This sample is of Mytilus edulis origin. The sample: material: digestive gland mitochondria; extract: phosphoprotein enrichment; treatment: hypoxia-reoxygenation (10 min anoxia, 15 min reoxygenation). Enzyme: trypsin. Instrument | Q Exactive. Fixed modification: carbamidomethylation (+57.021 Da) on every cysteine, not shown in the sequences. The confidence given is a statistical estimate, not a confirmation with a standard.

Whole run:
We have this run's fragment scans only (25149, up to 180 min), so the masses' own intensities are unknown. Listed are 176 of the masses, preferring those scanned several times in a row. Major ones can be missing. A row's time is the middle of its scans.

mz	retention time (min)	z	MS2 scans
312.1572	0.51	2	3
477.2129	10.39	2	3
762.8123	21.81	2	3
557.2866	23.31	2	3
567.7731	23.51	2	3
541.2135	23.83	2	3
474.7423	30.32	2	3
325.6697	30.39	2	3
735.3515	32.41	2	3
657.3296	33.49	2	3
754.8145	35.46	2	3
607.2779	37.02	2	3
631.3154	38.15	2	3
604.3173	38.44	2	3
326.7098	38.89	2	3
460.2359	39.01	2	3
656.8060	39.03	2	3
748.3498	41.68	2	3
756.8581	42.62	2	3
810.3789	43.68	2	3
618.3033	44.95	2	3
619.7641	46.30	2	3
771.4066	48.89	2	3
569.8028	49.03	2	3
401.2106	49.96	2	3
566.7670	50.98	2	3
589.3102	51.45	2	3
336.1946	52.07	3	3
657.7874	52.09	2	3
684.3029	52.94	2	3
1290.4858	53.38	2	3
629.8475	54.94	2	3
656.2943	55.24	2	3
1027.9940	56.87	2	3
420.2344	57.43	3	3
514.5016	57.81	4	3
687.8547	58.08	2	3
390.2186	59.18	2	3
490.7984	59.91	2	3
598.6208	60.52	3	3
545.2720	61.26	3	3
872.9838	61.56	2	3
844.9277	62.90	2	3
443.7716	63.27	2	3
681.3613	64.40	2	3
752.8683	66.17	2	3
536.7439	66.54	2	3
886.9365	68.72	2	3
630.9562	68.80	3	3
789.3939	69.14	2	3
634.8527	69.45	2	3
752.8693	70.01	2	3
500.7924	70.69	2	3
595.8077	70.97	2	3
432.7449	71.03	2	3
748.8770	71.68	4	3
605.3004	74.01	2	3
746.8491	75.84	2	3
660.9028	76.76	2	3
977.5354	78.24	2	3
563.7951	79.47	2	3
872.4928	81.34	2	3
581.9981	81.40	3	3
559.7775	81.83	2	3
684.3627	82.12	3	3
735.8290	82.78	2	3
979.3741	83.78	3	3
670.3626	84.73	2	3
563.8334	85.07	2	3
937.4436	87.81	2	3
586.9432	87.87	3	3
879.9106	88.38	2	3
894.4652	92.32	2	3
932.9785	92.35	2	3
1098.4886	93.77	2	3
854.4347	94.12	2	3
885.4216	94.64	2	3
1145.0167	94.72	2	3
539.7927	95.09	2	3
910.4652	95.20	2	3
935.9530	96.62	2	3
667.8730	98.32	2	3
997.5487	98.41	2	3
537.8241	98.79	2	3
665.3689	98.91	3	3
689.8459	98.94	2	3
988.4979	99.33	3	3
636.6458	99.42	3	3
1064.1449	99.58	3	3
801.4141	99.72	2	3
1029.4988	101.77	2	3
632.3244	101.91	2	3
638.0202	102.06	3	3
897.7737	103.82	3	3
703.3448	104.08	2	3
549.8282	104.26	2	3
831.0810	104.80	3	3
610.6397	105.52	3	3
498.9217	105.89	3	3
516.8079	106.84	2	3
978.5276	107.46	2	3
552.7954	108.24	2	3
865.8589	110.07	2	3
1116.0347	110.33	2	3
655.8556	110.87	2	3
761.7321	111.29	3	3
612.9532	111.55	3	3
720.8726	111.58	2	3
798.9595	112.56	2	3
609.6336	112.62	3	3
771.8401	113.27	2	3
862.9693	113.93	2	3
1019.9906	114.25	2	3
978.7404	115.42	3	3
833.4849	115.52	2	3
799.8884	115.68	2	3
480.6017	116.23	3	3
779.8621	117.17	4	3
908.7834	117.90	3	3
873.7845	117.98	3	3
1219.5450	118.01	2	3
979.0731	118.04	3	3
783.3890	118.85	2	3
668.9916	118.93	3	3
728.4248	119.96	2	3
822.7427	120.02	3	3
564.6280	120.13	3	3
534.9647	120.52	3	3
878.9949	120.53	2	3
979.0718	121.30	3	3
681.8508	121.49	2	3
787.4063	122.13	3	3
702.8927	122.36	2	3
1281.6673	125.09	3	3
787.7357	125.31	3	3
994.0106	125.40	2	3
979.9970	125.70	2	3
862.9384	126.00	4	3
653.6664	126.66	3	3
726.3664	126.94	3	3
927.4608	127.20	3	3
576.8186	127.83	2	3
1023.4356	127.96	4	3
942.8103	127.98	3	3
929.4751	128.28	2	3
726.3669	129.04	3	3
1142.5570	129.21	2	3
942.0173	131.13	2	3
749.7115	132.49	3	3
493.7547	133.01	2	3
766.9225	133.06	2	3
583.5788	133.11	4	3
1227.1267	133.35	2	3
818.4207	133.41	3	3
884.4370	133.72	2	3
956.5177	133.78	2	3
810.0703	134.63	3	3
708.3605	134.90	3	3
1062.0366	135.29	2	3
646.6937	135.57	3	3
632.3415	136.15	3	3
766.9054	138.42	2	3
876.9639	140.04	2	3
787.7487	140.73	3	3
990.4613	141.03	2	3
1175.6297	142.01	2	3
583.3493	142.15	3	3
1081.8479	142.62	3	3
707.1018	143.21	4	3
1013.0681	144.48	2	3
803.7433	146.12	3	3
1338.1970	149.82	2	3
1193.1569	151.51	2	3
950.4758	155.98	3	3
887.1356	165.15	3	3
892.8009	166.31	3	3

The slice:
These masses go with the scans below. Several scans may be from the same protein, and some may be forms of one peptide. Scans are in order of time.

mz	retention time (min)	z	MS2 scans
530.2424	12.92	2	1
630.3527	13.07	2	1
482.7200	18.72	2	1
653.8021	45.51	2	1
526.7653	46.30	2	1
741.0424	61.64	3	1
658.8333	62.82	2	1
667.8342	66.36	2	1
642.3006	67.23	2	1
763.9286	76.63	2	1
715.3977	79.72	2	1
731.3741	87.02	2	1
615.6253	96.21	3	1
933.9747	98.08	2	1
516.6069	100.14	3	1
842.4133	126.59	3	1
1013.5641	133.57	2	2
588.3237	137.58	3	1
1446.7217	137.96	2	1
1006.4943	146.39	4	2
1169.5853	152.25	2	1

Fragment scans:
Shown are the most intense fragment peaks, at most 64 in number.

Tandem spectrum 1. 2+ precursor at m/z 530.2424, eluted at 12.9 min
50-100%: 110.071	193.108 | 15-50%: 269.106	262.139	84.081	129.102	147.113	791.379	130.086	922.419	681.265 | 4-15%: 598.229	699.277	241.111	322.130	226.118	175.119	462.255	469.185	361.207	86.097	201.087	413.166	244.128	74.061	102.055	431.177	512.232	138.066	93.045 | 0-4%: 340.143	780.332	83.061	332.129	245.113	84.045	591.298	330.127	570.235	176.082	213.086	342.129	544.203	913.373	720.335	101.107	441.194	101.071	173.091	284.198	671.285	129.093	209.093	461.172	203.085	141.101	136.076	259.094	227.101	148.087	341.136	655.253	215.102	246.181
Proposed peptide: HMAEETVDK - 99%
From: Glycerol-3-phosphate dehydrogenase (MEDL_36895, A0A8S3SQH3)
Fragment assignments: immonium T (74.061), immonium E-H2O (84.045), immonium K-NH3 (84.081), immonium K (101.107), immonium E (102.055), immonium H (110.071), y1-H2O (129.102), y1-NH3 (130.086), y1 (147.113), internal AE-CO (173.091), internal AE (201.087), internal MA (203.085), internal VD (215.102), a2 (241.111), y2-H2O (244.128), y2-NH3 (245.113), internal EE (259.094), y2 (262.139), b2 (269.106), b3-H2O (322.130), internal AEE (330.127), internal MAE (332.129), b3 (340.143), b6-H2O(2+) (341.136), y3 (361.207), internal AEET (431.177), a4 (441.194), internal MAEE (461.172), y4 (462.255), b4 (469.185), a5 (570.235), y5 (591.298), b5 (598.229), a6 (671.285), b6-H2O (681.265), b6 (699.277), y6 (720.335), b7-H2O (780.332), y7 (791.379), b8 (913.373), y8 (922.419)

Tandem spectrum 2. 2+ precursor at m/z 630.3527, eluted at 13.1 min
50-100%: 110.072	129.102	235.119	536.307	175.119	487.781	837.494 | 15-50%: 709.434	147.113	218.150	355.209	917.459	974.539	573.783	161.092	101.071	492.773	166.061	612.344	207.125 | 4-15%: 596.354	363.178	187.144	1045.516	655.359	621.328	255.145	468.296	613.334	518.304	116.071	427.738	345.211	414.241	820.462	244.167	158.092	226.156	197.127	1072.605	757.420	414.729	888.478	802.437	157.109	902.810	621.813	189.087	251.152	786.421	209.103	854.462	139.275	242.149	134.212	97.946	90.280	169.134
Proposed peptide: TSPHQIQLHAK - 90%
From: VPS13A_C (MEDL_29096, A0A8S3SEC1)
Fragment assignments: immonium Q (101.071), immonium H (110.072), y1-H2O (129.102), y1 (147.113), a2 (161.092), b2 (189.087), internal PH-CO (207.125), internal HA (209.103), y2 (218.150), internal PH (235.119), internal QI (242.149), internal LH (251.152), y3 (355.209), internal PHQ (363.178), y4 (468.296), y8(2+) (487.781), y9(2+) (536.307), y5 (596.354), y6 (709.434), y7-NH3 (820.462), y7 (837.494)

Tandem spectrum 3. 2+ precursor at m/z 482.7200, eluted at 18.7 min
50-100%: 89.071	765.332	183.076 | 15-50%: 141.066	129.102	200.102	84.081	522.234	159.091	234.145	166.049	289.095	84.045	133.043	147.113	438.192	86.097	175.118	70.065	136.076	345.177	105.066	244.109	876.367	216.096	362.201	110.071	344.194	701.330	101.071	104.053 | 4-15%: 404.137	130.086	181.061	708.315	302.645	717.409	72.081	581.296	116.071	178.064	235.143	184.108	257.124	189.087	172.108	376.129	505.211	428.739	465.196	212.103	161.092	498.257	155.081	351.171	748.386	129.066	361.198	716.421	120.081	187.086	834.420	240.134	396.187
Proposed peptide: AQGWCQSK - 99%
From: RAB7A (MEDL_13479, A0A8S3QPF3)
Fragment assignments: immonium Q-NH3 (84.045), immonium K-NH3 (84.081), immonium Q (101.071), y1-H2O (129.102), y1-NH3 (130.086), immonium C(cam) (133.043), y1 (147.113), immonium W (159.091), a2 (172.108), b2-NH3 (183.076), b2 (200.102), y2 (234.145), b3 (257.124), y3-H2O (344.194), y3-NH3 (345.177), y3 (362.201), internal CQS (376.129), internal GWC (404.137), y7-H2O(2+) (438.192), y4-NH3 (505.211), y4 (522.234), y5 (708.315), y6 (765.332), y7-NH3 (876.367)

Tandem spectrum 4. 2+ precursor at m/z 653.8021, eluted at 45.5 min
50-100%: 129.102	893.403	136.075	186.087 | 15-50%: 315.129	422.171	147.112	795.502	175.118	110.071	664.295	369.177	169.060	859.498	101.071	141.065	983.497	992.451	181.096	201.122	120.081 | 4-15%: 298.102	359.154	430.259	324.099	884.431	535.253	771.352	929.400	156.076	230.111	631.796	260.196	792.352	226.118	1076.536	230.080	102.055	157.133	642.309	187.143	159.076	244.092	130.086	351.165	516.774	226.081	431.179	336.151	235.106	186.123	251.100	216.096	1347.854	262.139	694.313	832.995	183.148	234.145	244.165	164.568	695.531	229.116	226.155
Proposed peptide: ANEVTQEICDK - 99%
From: Mitogen-activated protein kinase kinase kinase kinase (MEDL_49425, A0A8S3TZE4)
Fragment assignments: immonium Q (101.071), immonium E (102.055), y1-H2O (129.102), y1-NH3 (130.086), y1 (147.112), b2-NH3 (169.060), b2 (186.087), y2 (262.139), b3-NH3 (298.102), b3 (315.129), internal TQE (359.154), y3 (422.171), y4 (535.253), y5 (664.295), y6 (792.352), y7 (893.403)

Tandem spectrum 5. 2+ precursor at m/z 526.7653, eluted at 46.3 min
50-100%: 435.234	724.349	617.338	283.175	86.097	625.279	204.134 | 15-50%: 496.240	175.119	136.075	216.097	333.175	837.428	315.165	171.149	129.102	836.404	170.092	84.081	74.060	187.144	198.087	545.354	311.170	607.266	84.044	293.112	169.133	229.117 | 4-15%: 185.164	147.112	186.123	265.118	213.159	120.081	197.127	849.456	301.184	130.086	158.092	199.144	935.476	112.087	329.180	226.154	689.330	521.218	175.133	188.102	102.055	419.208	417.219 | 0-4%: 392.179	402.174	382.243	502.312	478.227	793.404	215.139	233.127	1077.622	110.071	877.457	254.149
Proposed peptide: GGTLVEYEGK - 99%
From: UTP--glucose-1-phosphate uridylyltransferase (MEDL_63916, A0A8S3VF90)
Fragment assignments: immonium T (74.060), immonium E-H2O (84.044), immonium K-NH3 (84.081), immonium L/I (86.097), immonium E (102.055), y1-H2O (129.102), y1-NH3 (130.086), immonium Y (136.075), y1 (147.112), internal LV-CO (185.164), y2-H2O (186.123), internal TL-CO (187.144), a3 (188.102), internal TL-H2O (197.127), b3-H2O (198.087), y2 (204.134), internal LV (213.159), internal TL (215.139), b3 (216.097), internal VE (229.117), internal EY-CO (265.118), internal EY (293.112), a4 (301.184), b4-H2O (311.170), y3-H2O (315.165), b4 (329.180), y3 (333.175), internal VEY (392.179), y4-H2O (478.227), y4 (496.240), internal VEYE (521.218), y5-H2O (607.266), y5 (625.279), y6 (724.349), y7 (837.428)

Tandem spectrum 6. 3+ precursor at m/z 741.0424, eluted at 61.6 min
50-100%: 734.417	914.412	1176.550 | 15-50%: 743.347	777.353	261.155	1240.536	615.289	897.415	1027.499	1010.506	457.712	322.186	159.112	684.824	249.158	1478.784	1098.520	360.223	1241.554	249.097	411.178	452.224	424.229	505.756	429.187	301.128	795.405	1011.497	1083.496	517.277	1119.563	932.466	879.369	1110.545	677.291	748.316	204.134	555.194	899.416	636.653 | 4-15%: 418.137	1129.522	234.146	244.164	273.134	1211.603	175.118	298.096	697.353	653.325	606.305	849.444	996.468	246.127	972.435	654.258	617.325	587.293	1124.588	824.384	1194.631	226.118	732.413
Proposed peptide: SVQHYQPGLLALHCQEVGGK - 99%
From: inositol-polyphosphate 5-phosphatase (MEDL_15374, A0A8S3QWF1)
Fragment assignments: a2 (159.112), y2 (204.134), internal QP (226.118), y3 (261.155), internal HY-CO (273.134), internal HC (298.096), internal HY (301.128), internal ALH (322.186), y4 (360.223), internal LHC (411.178), internal CQE (418.137), a4 (424.229), internal QHY (429.187), b4 (452.224), y8(2+) (457.712), b9(2+) (505.756), internal HCQE (555.194), a5 (587.293), y11(2+) (606.305), b5 (615.289), y6 (617.325), b6 (743.347), y7 (777.353), y15-NH3(2+) (795.405), b8 (897.415), y8 (914.412), b9 (1010.506), y9 (1027.499), y10 (1098.520), b11 (1194.631), y11 (1211.603), y14 (1478.784)

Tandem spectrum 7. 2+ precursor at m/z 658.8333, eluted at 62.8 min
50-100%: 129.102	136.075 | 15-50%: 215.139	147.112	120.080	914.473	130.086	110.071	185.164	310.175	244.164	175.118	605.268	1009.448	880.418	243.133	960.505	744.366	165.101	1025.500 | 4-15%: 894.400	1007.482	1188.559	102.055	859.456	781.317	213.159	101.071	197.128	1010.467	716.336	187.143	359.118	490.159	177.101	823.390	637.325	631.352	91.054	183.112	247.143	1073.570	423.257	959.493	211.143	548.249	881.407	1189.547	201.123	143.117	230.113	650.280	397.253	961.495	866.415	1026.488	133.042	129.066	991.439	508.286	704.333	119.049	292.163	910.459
Proposed peptide: KYDNEMLLYK - 99%
From: inositol-polyphosphate 5-phosphatase (MEDL_15374, A0A8S3QWF1)
Fragment assignments: immonium E (102.055), y1-H2O (129.102), y1-NH3 (130.086), immonium Y (136.075), y1 (147.112), b2 (292.163), y2 (310.175), internal DNE (359.118), y3 (423.257), internal DNEM (490.159), b5 (650.280), b6 (781.317), b7 (894.400), y7 (910.459), b8 (1007.482), y8 (1025.500), y9 (1188.559)

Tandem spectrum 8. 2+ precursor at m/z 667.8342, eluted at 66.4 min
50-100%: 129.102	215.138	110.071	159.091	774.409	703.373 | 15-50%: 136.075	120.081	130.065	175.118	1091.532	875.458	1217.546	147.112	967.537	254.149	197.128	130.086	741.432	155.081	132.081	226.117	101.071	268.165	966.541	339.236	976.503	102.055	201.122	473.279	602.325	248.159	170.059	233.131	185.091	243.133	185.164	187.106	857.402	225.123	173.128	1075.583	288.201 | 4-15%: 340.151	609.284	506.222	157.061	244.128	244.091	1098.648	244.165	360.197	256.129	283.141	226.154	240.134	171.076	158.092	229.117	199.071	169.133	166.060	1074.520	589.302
Proposed peptide: ELDTTATELANR as its M+1 isotope - 99%
From: CUTL (MEDL_36571, A0A8S3T2Z1)
Fragment assignments: a1 (102.055), y1-NH3 (158.092), y1 (175.118), a2 (215.138), b2-H2O (225.123), b2 (243.133), b3-H2O (340.151), y3 (360.197), y4 (473.279), y5 (602.325), y6 (703.373), y7 (774.409), y8 (875.458), y9 (976.503), y10 (1091.532)

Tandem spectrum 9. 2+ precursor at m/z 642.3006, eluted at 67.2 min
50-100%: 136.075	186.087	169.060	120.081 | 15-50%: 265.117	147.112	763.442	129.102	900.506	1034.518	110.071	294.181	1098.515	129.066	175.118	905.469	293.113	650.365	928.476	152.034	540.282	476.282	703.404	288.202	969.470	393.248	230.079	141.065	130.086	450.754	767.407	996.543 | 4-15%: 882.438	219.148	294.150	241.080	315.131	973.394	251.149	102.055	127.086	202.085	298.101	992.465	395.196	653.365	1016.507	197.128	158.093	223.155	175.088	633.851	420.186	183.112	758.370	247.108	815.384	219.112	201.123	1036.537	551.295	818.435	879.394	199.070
Proposed peptide: GQESDNLM[Oxidation]VFK - 99%
From: EF-hand domain-containing protein (MEDL_43523, A0A8S3TB68)
Fragment assignments: immonium E (102.055), immonium F (120.081), y1-H2O (129.102), y1-NH3 (130.086), y1 (147.112), a2 (158.093), b2-NH3 (169.060), b2 (186.087), y2 (294.181), b3-NH3 (298.101), b3 (315.131), y3 (393.248), y4-CH4SO (476.282), y4 (540.282), y5 (653.365), y6 (767.407), y7-CH4SO (818.435), y7 (882.438), y8-CH4SO (905.469), y8 (969.470), b9-NH3 (973.394), y9-CH4SO (1034.518), y9 (1098.515)

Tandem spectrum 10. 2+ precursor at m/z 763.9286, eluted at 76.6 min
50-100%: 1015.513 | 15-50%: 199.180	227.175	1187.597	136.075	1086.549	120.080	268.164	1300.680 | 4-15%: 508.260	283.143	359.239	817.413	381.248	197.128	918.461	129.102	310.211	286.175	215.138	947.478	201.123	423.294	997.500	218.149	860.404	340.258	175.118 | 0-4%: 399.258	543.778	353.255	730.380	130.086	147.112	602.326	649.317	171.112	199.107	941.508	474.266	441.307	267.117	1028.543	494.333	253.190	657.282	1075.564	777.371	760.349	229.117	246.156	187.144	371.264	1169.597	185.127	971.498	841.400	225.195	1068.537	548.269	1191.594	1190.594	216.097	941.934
Proposed peptide: LILTAPTSQQDLAR - 99%
From: UTP--glucose-1-phosphate uridylyltransferase (MEDL_63916, A0A8S3VF90)
Fragment assignments: internal PT-CO (171.112), y1 (175.118), internal LA (185.127), internal LT-CO (187.144), internal LT-H2O (197.128), internal PT (199.107), a2 (199.180), internal DL-CO (201.123), internal LT (215.138), internal SQ (216.097), b2 (227.175), internal DL (229.117), y2 (246.156), internal LTA-H2O (268.164), internal LTA (286.175), b3 (340.258), y3 (359.239), internal ILTA (399.258), b4-H2O (423.294), b4 (441.307), y4 (474.266), b5-H2O (494.333), y9(2+) (508.260), y10(2+) (543.778), y5 (602.326), internal PTSQQD (657.282), y6 (730.380), y7 (817.413), y8 (918.461), y9-H2O (997.500), y9 (1015.513), y10-H2O (1068.537), y10 (1086.549), y11-H2O (1169.597), y11 (1187.597), y12 (1300.680)

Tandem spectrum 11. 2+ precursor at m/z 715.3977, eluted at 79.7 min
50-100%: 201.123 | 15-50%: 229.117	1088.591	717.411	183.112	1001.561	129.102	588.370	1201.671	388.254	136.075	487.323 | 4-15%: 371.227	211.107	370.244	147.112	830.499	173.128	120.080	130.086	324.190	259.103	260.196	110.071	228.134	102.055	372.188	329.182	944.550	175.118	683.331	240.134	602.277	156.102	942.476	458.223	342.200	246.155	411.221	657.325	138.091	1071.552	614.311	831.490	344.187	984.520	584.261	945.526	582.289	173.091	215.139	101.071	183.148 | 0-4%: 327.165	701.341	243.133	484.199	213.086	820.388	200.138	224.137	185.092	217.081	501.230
Proposed peptide: EVLSGNIETVQIK - 99%
From: inositol-polyphosphate 5-phosphatase (MEDL_15374, A0A8S3QWF1)
Fragment assignments: immonium Q (101.071), a1 (102.055), y1-H2O (129.102), y1-NH3 (130.086), y1 (147.112), internal NI-CO (200.138), a2 (201.123), b2-H2O (211.107), internal IE-CO (215.139), internal NI (228.134), b2 (229.117), internal IE (243.133), internal SGN (259.103), y2 (260.196), b3-H2O (324.190), internal TVQ (329.182), b3 (342.200), y3-H2O (370.244), y3-NH3 (371.227), internal LSGN (372.188), y3 (388.254), b4-H2O (411.221), internal NIET (458.223), y4 (487.323), b6-H2O (582.289), y5 (588.370), y6 (717.411), y7 (830.499), y9 (1001.561), y10 (1088.591), y11 (1201.671)

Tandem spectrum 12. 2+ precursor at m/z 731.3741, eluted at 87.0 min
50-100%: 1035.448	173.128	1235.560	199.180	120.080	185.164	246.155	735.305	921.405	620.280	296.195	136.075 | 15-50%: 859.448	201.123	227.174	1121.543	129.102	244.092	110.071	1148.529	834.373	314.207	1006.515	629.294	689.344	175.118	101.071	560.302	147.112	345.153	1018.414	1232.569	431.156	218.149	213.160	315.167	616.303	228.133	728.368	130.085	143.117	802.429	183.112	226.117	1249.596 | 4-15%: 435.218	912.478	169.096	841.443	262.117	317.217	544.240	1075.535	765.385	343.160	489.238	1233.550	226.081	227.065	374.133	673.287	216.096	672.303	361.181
Proposed peptide: LVQDFGLENEVAK - 90%
From: a variant or close relative of Glycerol-3-phosphate dehydrogenase (MEDL_36895, A0A8S3SQH3)
Fragment assignments: immonium Q (101.071), immonium F (120.080), y1-H2O (129.102), y1-NH3 (130.085), y1 (147.112), a2 (185.164), y2-NH3 (201.123), b2 (213.160), y2 (218.149), y3 (317.217), internal VQD (343.160), y5 (560.302), y11-H2O(2+) (616.303), y6 (689.344), y7 (802.429), y8-H2O (841.443), y8 (859.448), y9 (1006.515), y10 (1121.543), y11-NH3 (1232.569), y11 (1249.596)

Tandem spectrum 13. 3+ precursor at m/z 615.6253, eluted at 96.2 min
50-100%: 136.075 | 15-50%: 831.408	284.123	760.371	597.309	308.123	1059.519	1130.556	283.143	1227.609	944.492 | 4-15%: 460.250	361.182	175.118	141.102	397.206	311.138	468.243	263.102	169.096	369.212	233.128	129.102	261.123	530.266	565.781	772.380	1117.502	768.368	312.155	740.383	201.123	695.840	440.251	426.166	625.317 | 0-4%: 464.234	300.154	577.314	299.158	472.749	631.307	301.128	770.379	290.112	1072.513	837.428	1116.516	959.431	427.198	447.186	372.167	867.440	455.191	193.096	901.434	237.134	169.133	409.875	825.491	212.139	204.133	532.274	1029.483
Proposed peptide: SGYFYPADLAYHVGER - 99%
From: EF-hand domain-containing protein (MEDL_43523, A0A8S3TB68)
Fragment assignments: immonium Y (136.075), internal PA-CO (141.102), internal PA (169.096), y1 (175.118), internal YP-CO (233.128), internal HV (237.134), internal YP (261.123), internal YF-CO (283.143), internal PAD (284.123), b3-H2O (290.112), y5(2+) (299.158), internal ADL (300.154), internal YH (301.128), b3 (308.123), internal YF (311.138), y3 (361.182), internal AYH (372.167), internal PADL (397.206), a4 (427.198), internal YPAD (447.186), b4 (455.191), y4 (460.250), y8-NH3(2+) (464.234), internal PADLA (468.243), y8(2+) (472.749), y9(2+) (530.266), y10(2+) (565.781), y5 (597.309), internal PADLAY (631.307), y12(2+) (695.840), y6 (760.371), y7 (831.408), y8 (944.492), y9 (1059.519), y10 (1130.556), y11 (1227.609)

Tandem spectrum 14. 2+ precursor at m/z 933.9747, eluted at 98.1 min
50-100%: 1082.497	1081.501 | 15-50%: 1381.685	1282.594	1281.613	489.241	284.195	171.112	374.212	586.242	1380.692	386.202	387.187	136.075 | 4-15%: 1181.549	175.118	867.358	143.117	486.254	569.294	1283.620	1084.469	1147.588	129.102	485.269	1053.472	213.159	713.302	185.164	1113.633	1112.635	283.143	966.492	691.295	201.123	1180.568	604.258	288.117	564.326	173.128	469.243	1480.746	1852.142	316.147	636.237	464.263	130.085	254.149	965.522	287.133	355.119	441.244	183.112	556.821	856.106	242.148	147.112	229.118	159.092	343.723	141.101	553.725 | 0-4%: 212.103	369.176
Proposed peptide: no peptide assigned

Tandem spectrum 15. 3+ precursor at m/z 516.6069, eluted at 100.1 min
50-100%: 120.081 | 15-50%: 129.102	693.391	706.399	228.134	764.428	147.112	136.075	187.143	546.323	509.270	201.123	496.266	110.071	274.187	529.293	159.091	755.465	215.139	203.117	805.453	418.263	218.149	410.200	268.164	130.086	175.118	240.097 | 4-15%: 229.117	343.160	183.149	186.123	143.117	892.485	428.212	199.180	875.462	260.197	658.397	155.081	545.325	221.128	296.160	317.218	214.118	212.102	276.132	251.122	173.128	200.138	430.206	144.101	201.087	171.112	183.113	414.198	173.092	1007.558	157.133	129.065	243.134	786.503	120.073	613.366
Proposed peptide: EAINVEQAFQTVAK - 99%
From: RAB7A (MEDL_13479, A0A8S3QPF3)
Fragment assignments: immonium F (120.081), y1-H2O (129.102), y1-NH3 (130.086), internal VA-CO (143.117), y1 (147.112), internal VA (171.112), a2 (173.092), internal NV-CO (186.123), y2-H2O (200.138), b2 (201.087), y2-NH3 (201.123), internal NV (214.118), y2 (218.149), internal IN (228.134), internal VE (229.117), internal FQ (276.132), b3-H2O (296.160), y3 (317.218), internal NVE (343.160), b4-H2O (410.200), y4 (418.263), b4 (428.212), b5-H2O (509.270), y5-NH3 (529.293), y5 (546.323), y6 (693.391), y7 (764.428), y8-NH3 (875.462), y8 (892.485)

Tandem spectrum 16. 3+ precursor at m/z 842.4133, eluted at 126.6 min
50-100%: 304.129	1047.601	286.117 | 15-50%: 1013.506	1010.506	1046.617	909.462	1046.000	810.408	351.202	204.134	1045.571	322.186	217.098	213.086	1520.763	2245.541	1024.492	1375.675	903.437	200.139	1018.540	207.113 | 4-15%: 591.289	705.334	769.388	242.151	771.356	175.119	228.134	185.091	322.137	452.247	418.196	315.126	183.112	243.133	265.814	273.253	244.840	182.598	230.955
Proposed peptide: FSSIPDM[Oxidation]LELDHLTVSGDVTFGK as its M+1 isotope - 90%
From: UTP--glucose-1-phosphate uridylyltransferase (MEDL_63916, A0A8S3VF90)
Fragment assignments: y2 (204.134), a2 (207.113), b2-H2O (217.098), b3-H2O (304.129), b3 (322.137), y3 (351.202), y4 (452.247), y9 (909.462), y10 (1010.506), y13 (1375.675)

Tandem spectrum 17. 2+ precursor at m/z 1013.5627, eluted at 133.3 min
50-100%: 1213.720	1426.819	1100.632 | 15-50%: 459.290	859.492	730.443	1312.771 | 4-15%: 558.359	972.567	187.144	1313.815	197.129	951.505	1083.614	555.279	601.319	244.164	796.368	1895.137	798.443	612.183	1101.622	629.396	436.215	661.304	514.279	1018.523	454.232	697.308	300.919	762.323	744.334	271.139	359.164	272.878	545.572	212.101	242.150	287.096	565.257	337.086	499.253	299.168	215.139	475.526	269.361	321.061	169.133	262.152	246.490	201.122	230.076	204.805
Proposed peptide: TLDNGVNVIQLETAVGAAIK - 99%
From: UTP--glucose-1-phosphate uridylyltransferase (MEDL_63916, A0A8S3VF90)
Fragment assignments: a2 (187.144), b2-H2O (197.129), b2 (215.139), internal DN (230.076), internal IQ (242.150), internal NGV (271.139), internal DNG (287.096), internal AVGA (299.168), y5 (459.290), y6 (558.359), y7 (629.396), b7-NH3 (697.308), y8 (730.443), y9 (859.492), y10 (972.567), y11 (1100.632), y12 (1213.720), y13 (1312.771), y14 (1426.819)

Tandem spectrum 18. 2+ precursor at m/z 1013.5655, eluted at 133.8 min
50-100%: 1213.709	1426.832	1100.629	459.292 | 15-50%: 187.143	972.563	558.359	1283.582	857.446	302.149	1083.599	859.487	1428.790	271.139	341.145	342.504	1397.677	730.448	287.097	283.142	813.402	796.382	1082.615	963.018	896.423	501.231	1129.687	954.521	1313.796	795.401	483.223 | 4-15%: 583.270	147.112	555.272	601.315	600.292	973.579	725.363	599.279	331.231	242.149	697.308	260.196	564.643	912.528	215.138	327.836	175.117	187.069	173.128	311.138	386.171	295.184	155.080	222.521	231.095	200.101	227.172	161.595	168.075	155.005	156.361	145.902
Same precursor as scan 17. Shared peaks include scan 17's y5, y6, y8, y9, y10, y11, y12 and y14.
Proposed peptide: TLDNGVNVIQLETAVGAAIK - 99%
From: UTP--glucose-1-phosphate uridylyltransferase (MEDL_63916, A0A8S3VF90)
Fragment assignments: y1 (147.112), a2 (187.143), internal GAA (200.101), b2 (215.138), internal ET (231.095), internal IQ (242.149), y2 (260.196), internal NGV (271.139), internal DNG (287.097), y3 (331.231), y5 (459.292), b5-H2O (483.223), b5 (501.231), y6 (558.359), b6-NH3 (583.270), b6 (600.292), b7-NH3 (697.308), y8 (730.448), b8-H2O (795.401), b8-NH3 (796.382), b8 (813.402), y9 (859.487), y19-NH3(2+) (954.521), y10 (972.563), y11-H2O (1082.615), y11-NH3 (1083.599), y11 (1100.629), y12 (1213.709), y14 (1426.832)

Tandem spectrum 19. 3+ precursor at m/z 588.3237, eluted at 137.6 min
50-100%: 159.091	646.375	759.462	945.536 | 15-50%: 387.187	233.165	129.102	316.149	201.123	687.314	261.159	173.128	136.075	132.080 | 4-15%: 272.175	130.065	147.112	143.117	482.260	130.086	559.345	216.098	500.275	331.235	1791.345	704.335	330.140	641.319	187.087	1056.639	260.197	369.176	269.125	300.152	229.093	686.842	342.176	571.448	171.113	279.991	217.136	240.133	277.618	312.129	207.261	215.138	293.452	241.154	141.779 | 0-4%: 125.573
Proposed peptide: IFNTNNLWISLDAIK as its M+1 isotope - 99%
From: UTP--glucose-1-phosphate uridylyltransferase (MEDL_63916, A0A8S3VF90)
Fragment assignments: y1-H2O (129.102), y1-NH3 (130.086), y1 (147.112), immonium W (159.091), internal IS-CO (173.128), internal IS (201.123), internal NT (216.098), internal NN (229.093), a2 (233.165), y2 (260.197), b2 (261.159), internal LDA (300.152), internal NTN-H2O (312.129), internal SLD (316.149), internal NTN (330.140), y3 (331.235), internal NNL (342.176), internal SLDA (387.187), y5 (559.345), y6 (646.375), b6-NH3 (687.314), b6 (704.335), y7 (759.462), y8 (945.536)

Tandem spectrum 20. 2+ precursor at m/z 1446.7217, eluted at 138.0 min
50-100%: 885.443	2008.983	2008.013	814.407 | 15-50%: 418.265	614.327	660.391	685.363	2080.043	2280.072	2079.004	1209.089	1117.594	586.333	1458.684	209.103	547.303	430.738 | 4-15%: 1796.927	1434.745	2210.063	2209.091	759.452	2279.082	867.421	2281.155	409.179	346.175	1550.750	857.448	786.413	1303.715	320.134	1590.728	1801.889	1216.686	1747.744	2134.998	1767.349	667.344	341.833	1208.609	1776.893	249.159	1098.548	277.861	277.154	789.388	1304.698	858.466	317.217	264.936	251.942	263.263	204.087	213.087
Proposed peptide: YLSIHAEAPDFVDMSVTQEVLETGIK - 99%
From: ATP synthase subunit beta (Q6PTH6)
Fragment assignments: internal HA (209.103), internal PD (213.087), a2 (249.159), b2 (277.154), y3 (317.217), b3-H2O (346.175), internal HAEA (409.179), y4 (418.265), y5 (547.303), a5 (586.333), b5 (614.327), y6 (660.391), b6 (685.363), y7 (759.452), a7 (786.413), b7 (814.407), a8 (857.448), b8-H2O (867.421), b8 (885.443), y10 (1117.594), y11 (1216.686), y12 (1303.715), y13 (1434.745), b13 (1458.684), y19 (2079.004), y21 (2279.082), y21 iso1 (2280.072)

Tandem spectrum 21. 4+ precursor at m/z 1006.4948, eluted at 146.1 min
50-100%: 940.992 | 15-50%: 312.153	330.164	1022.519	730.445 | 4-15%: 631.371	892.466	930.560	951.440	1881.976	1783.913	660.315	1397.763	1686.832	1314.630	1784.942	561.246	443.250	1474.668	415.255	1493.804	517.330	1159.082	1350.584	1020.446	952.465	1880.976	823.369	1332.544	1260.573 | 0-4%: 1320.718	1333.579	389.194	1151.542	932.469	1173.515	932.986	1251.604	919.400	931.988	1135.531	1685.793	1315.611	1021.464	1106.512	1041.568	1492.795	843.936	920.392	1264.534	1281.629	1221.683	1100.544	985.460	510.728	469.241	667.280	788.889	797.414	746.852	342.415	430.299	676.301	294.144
Proposed peptide: ESLLPIGNSFTSDNTESWYPPGHGDVYQSLVNSGLLK as its M+1 isotope - 80%; or ESLLPIGN[Deamidated]SFTSDNTESWYPPGHGDVYQSLVNSGLLK - 5%; or ESLLPIGNSFTSDN[Deamidated]TESWYPPGHGDVYQSLVNSGLLK - 5%
A deamidated peptide is hard to tell from a heavier isotope of the unmodified one.
From: UTP--glucose-1-phosphate uridylyltransferase (MEDL_63916, A0A8S3VF90)
Fragment assignments under the best match: b3-H2O (312.153), b3 (330.164), internal PPGH (389.194), a4 (415.255), y4 (430.299), b4 (443.250), internal PIGNS (469.241), y5 (517.330), y6 (631.371), y7 (730.445), y16(2+) (843.936), y17(2+) (892.466), y9 (930.560), y18-H2O(2+) (931.988), y18-NH3(2+) (932.469), y18(2+) (940.992), y19(2+) (1022.519), y21(2+) (1159.082), y11 (1221.683), y14 (1492.795), y14 iso1 (1493.804), y17 (1783.913), y18 (1880.976), y18 iso1 (1881.976)

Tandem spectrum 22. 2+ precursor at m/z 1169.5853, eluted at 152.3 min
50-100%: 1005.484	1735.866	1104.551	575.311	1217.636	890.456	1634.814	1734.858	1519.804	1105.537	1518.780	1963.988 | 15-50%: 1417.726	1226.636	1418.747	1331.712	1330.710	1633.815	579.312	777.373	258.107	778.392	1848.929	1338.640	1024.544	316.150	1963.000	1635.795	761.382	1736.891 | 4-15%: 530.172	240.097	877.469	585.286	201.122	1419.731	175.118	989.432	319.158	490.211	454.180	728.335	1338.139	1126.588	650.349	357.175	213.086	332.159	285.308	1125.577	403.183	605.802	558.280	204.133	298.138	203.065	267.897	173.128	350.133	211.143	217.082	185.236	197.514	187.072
Proposed peptide: unassigned

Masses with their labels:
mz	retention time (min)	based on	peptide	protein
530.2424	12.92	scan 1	HMAEETVDK	Glycerol-3-phosphate dehydrogenase (A0A8S3SQH3)
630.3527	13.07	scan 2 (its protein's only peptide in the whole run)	TSPHQIQLHAK	VPS13A_C (A0A8S3SEC1) (rests on one peptide)
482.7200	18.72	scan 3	AQGWCQSK	RAB7A (A0A8S3QPF3)
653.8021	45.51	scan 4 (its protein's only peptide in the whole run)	ANEVTQEICDK	Mitogen-activated protein kinase kinase kinase kinase (A0A8S3TZE4) (rests on one peptide)
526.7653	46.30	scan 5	GGTLVEYEGK	UTP--glucose-1-phosphate uridylyltransferase (A0A8S3VF90)
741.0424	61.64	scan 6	SVQHYQPGLLALHCQEVGGK	inositol-polyphosphate 5-phosphatase (A0A8S3QWF1)
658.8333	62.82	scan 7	KYDNEMLLYK	inositol-polyphosphate 5-phosphatase (A0A8S3QWF1)
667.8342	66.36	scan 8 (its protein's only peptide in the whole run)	ELDTTATELANR as its M+1 isotope	CUTL (A0A8S3T2Z1) (rests on one peptide)
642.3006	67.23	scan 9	GQESDNLM[Oxidation]VFK	EF-hand domain-containing protein (A0A8S3TB68)
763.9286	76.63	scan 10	LILTAPTSQQDLAR	UTP--glucose-1-phosphate uridylyltransferase (A0A8S3VF90)
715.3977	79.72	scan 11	EVLSGNIETVQIK	inositol-polyphosphate 5-phosphatase (A0A8S3QWF1)
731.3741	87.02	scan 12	LVQDFGLENEVAK	a variant or close relative of Glycerol-3-phosphate dehydrogenase (A0A8S3SQH3)
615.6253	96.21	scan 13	SGYFYPADLAYHVGER	EF-hand domain-containing protein (A0A8S3TB68)
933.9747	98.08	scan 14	unknown	-
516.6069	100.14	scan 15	EAINVEQAFQTVAK	RAB7A (A0A8S3QPF3)
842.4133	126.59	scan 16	FSSIPDM[Oxidation]LELDHLTVSGDVTFGK as its M+1 isotope	UTP--glucose-1-phosphate uridylyltransferase (A0A8S3VF90)
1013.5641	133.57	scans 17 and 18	TLDNGVNVIQLETAVGAAIK	UTP--glucose-1-phosphate uridylyltransferase (A0A8S3VF90)
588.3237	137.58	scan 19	IFNTNNLWISLDAIK as its M+1 isotope	UTP--glucose-1-phosphate uridylyltransferase (A0A8S3VF90)
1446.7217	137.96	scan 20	YLSIHAEAPDFVDMSVTQEVLETGIK	ATP synthase subunit beta (Q6PTH6)
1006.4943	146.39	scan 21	ESLLPIGNSFTSDNTESWYPPGHGDVYQSLVNSGLLK as its M+1 isotope (uncertain)	UTP--glucose-1-phosphate uridylyltransferase (A0A8S3VF90)
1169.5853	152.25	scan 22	unknown	-

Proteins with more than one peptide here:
- Scans 1 and 12: 2 peptides of Glycerol-3-phosphate dehydrogenase (MEDL_36895, A0A8S3SQH3) or of its close relatives.
- Scans 3 and 15: 2 peptides of RAB7A (MEDL_13479, A0A8S3QPF3). These scans cover residues 116-123 and 135-148 of its 182 residues.
- Scans 5, 10, 16, 17, 18, 19 and 21: 6 peptides of UTP--glucose-1-phosphate uridylyltransferase (MEDL_63916, A0A8S3VF90). These scans cover residues 47-60, 145-181, 234-243, 268-282, 300-319 and 388-410 of its 450 residues.
- Scans 6, 7 and 11: 3 peptides of inositol-polyphosphate 5-phosphatase (MEDL_15374, A0A8S3QWF1). These scans cover residues 36-55, 130-142 and 352-361 of its 683 residues.
- Scans 9 and 13: 2 peptides of EF-hand domain-containing protein (MEDL_43523, A0A8S3TB68). These scans cover residues 110-136 of its 171 residues.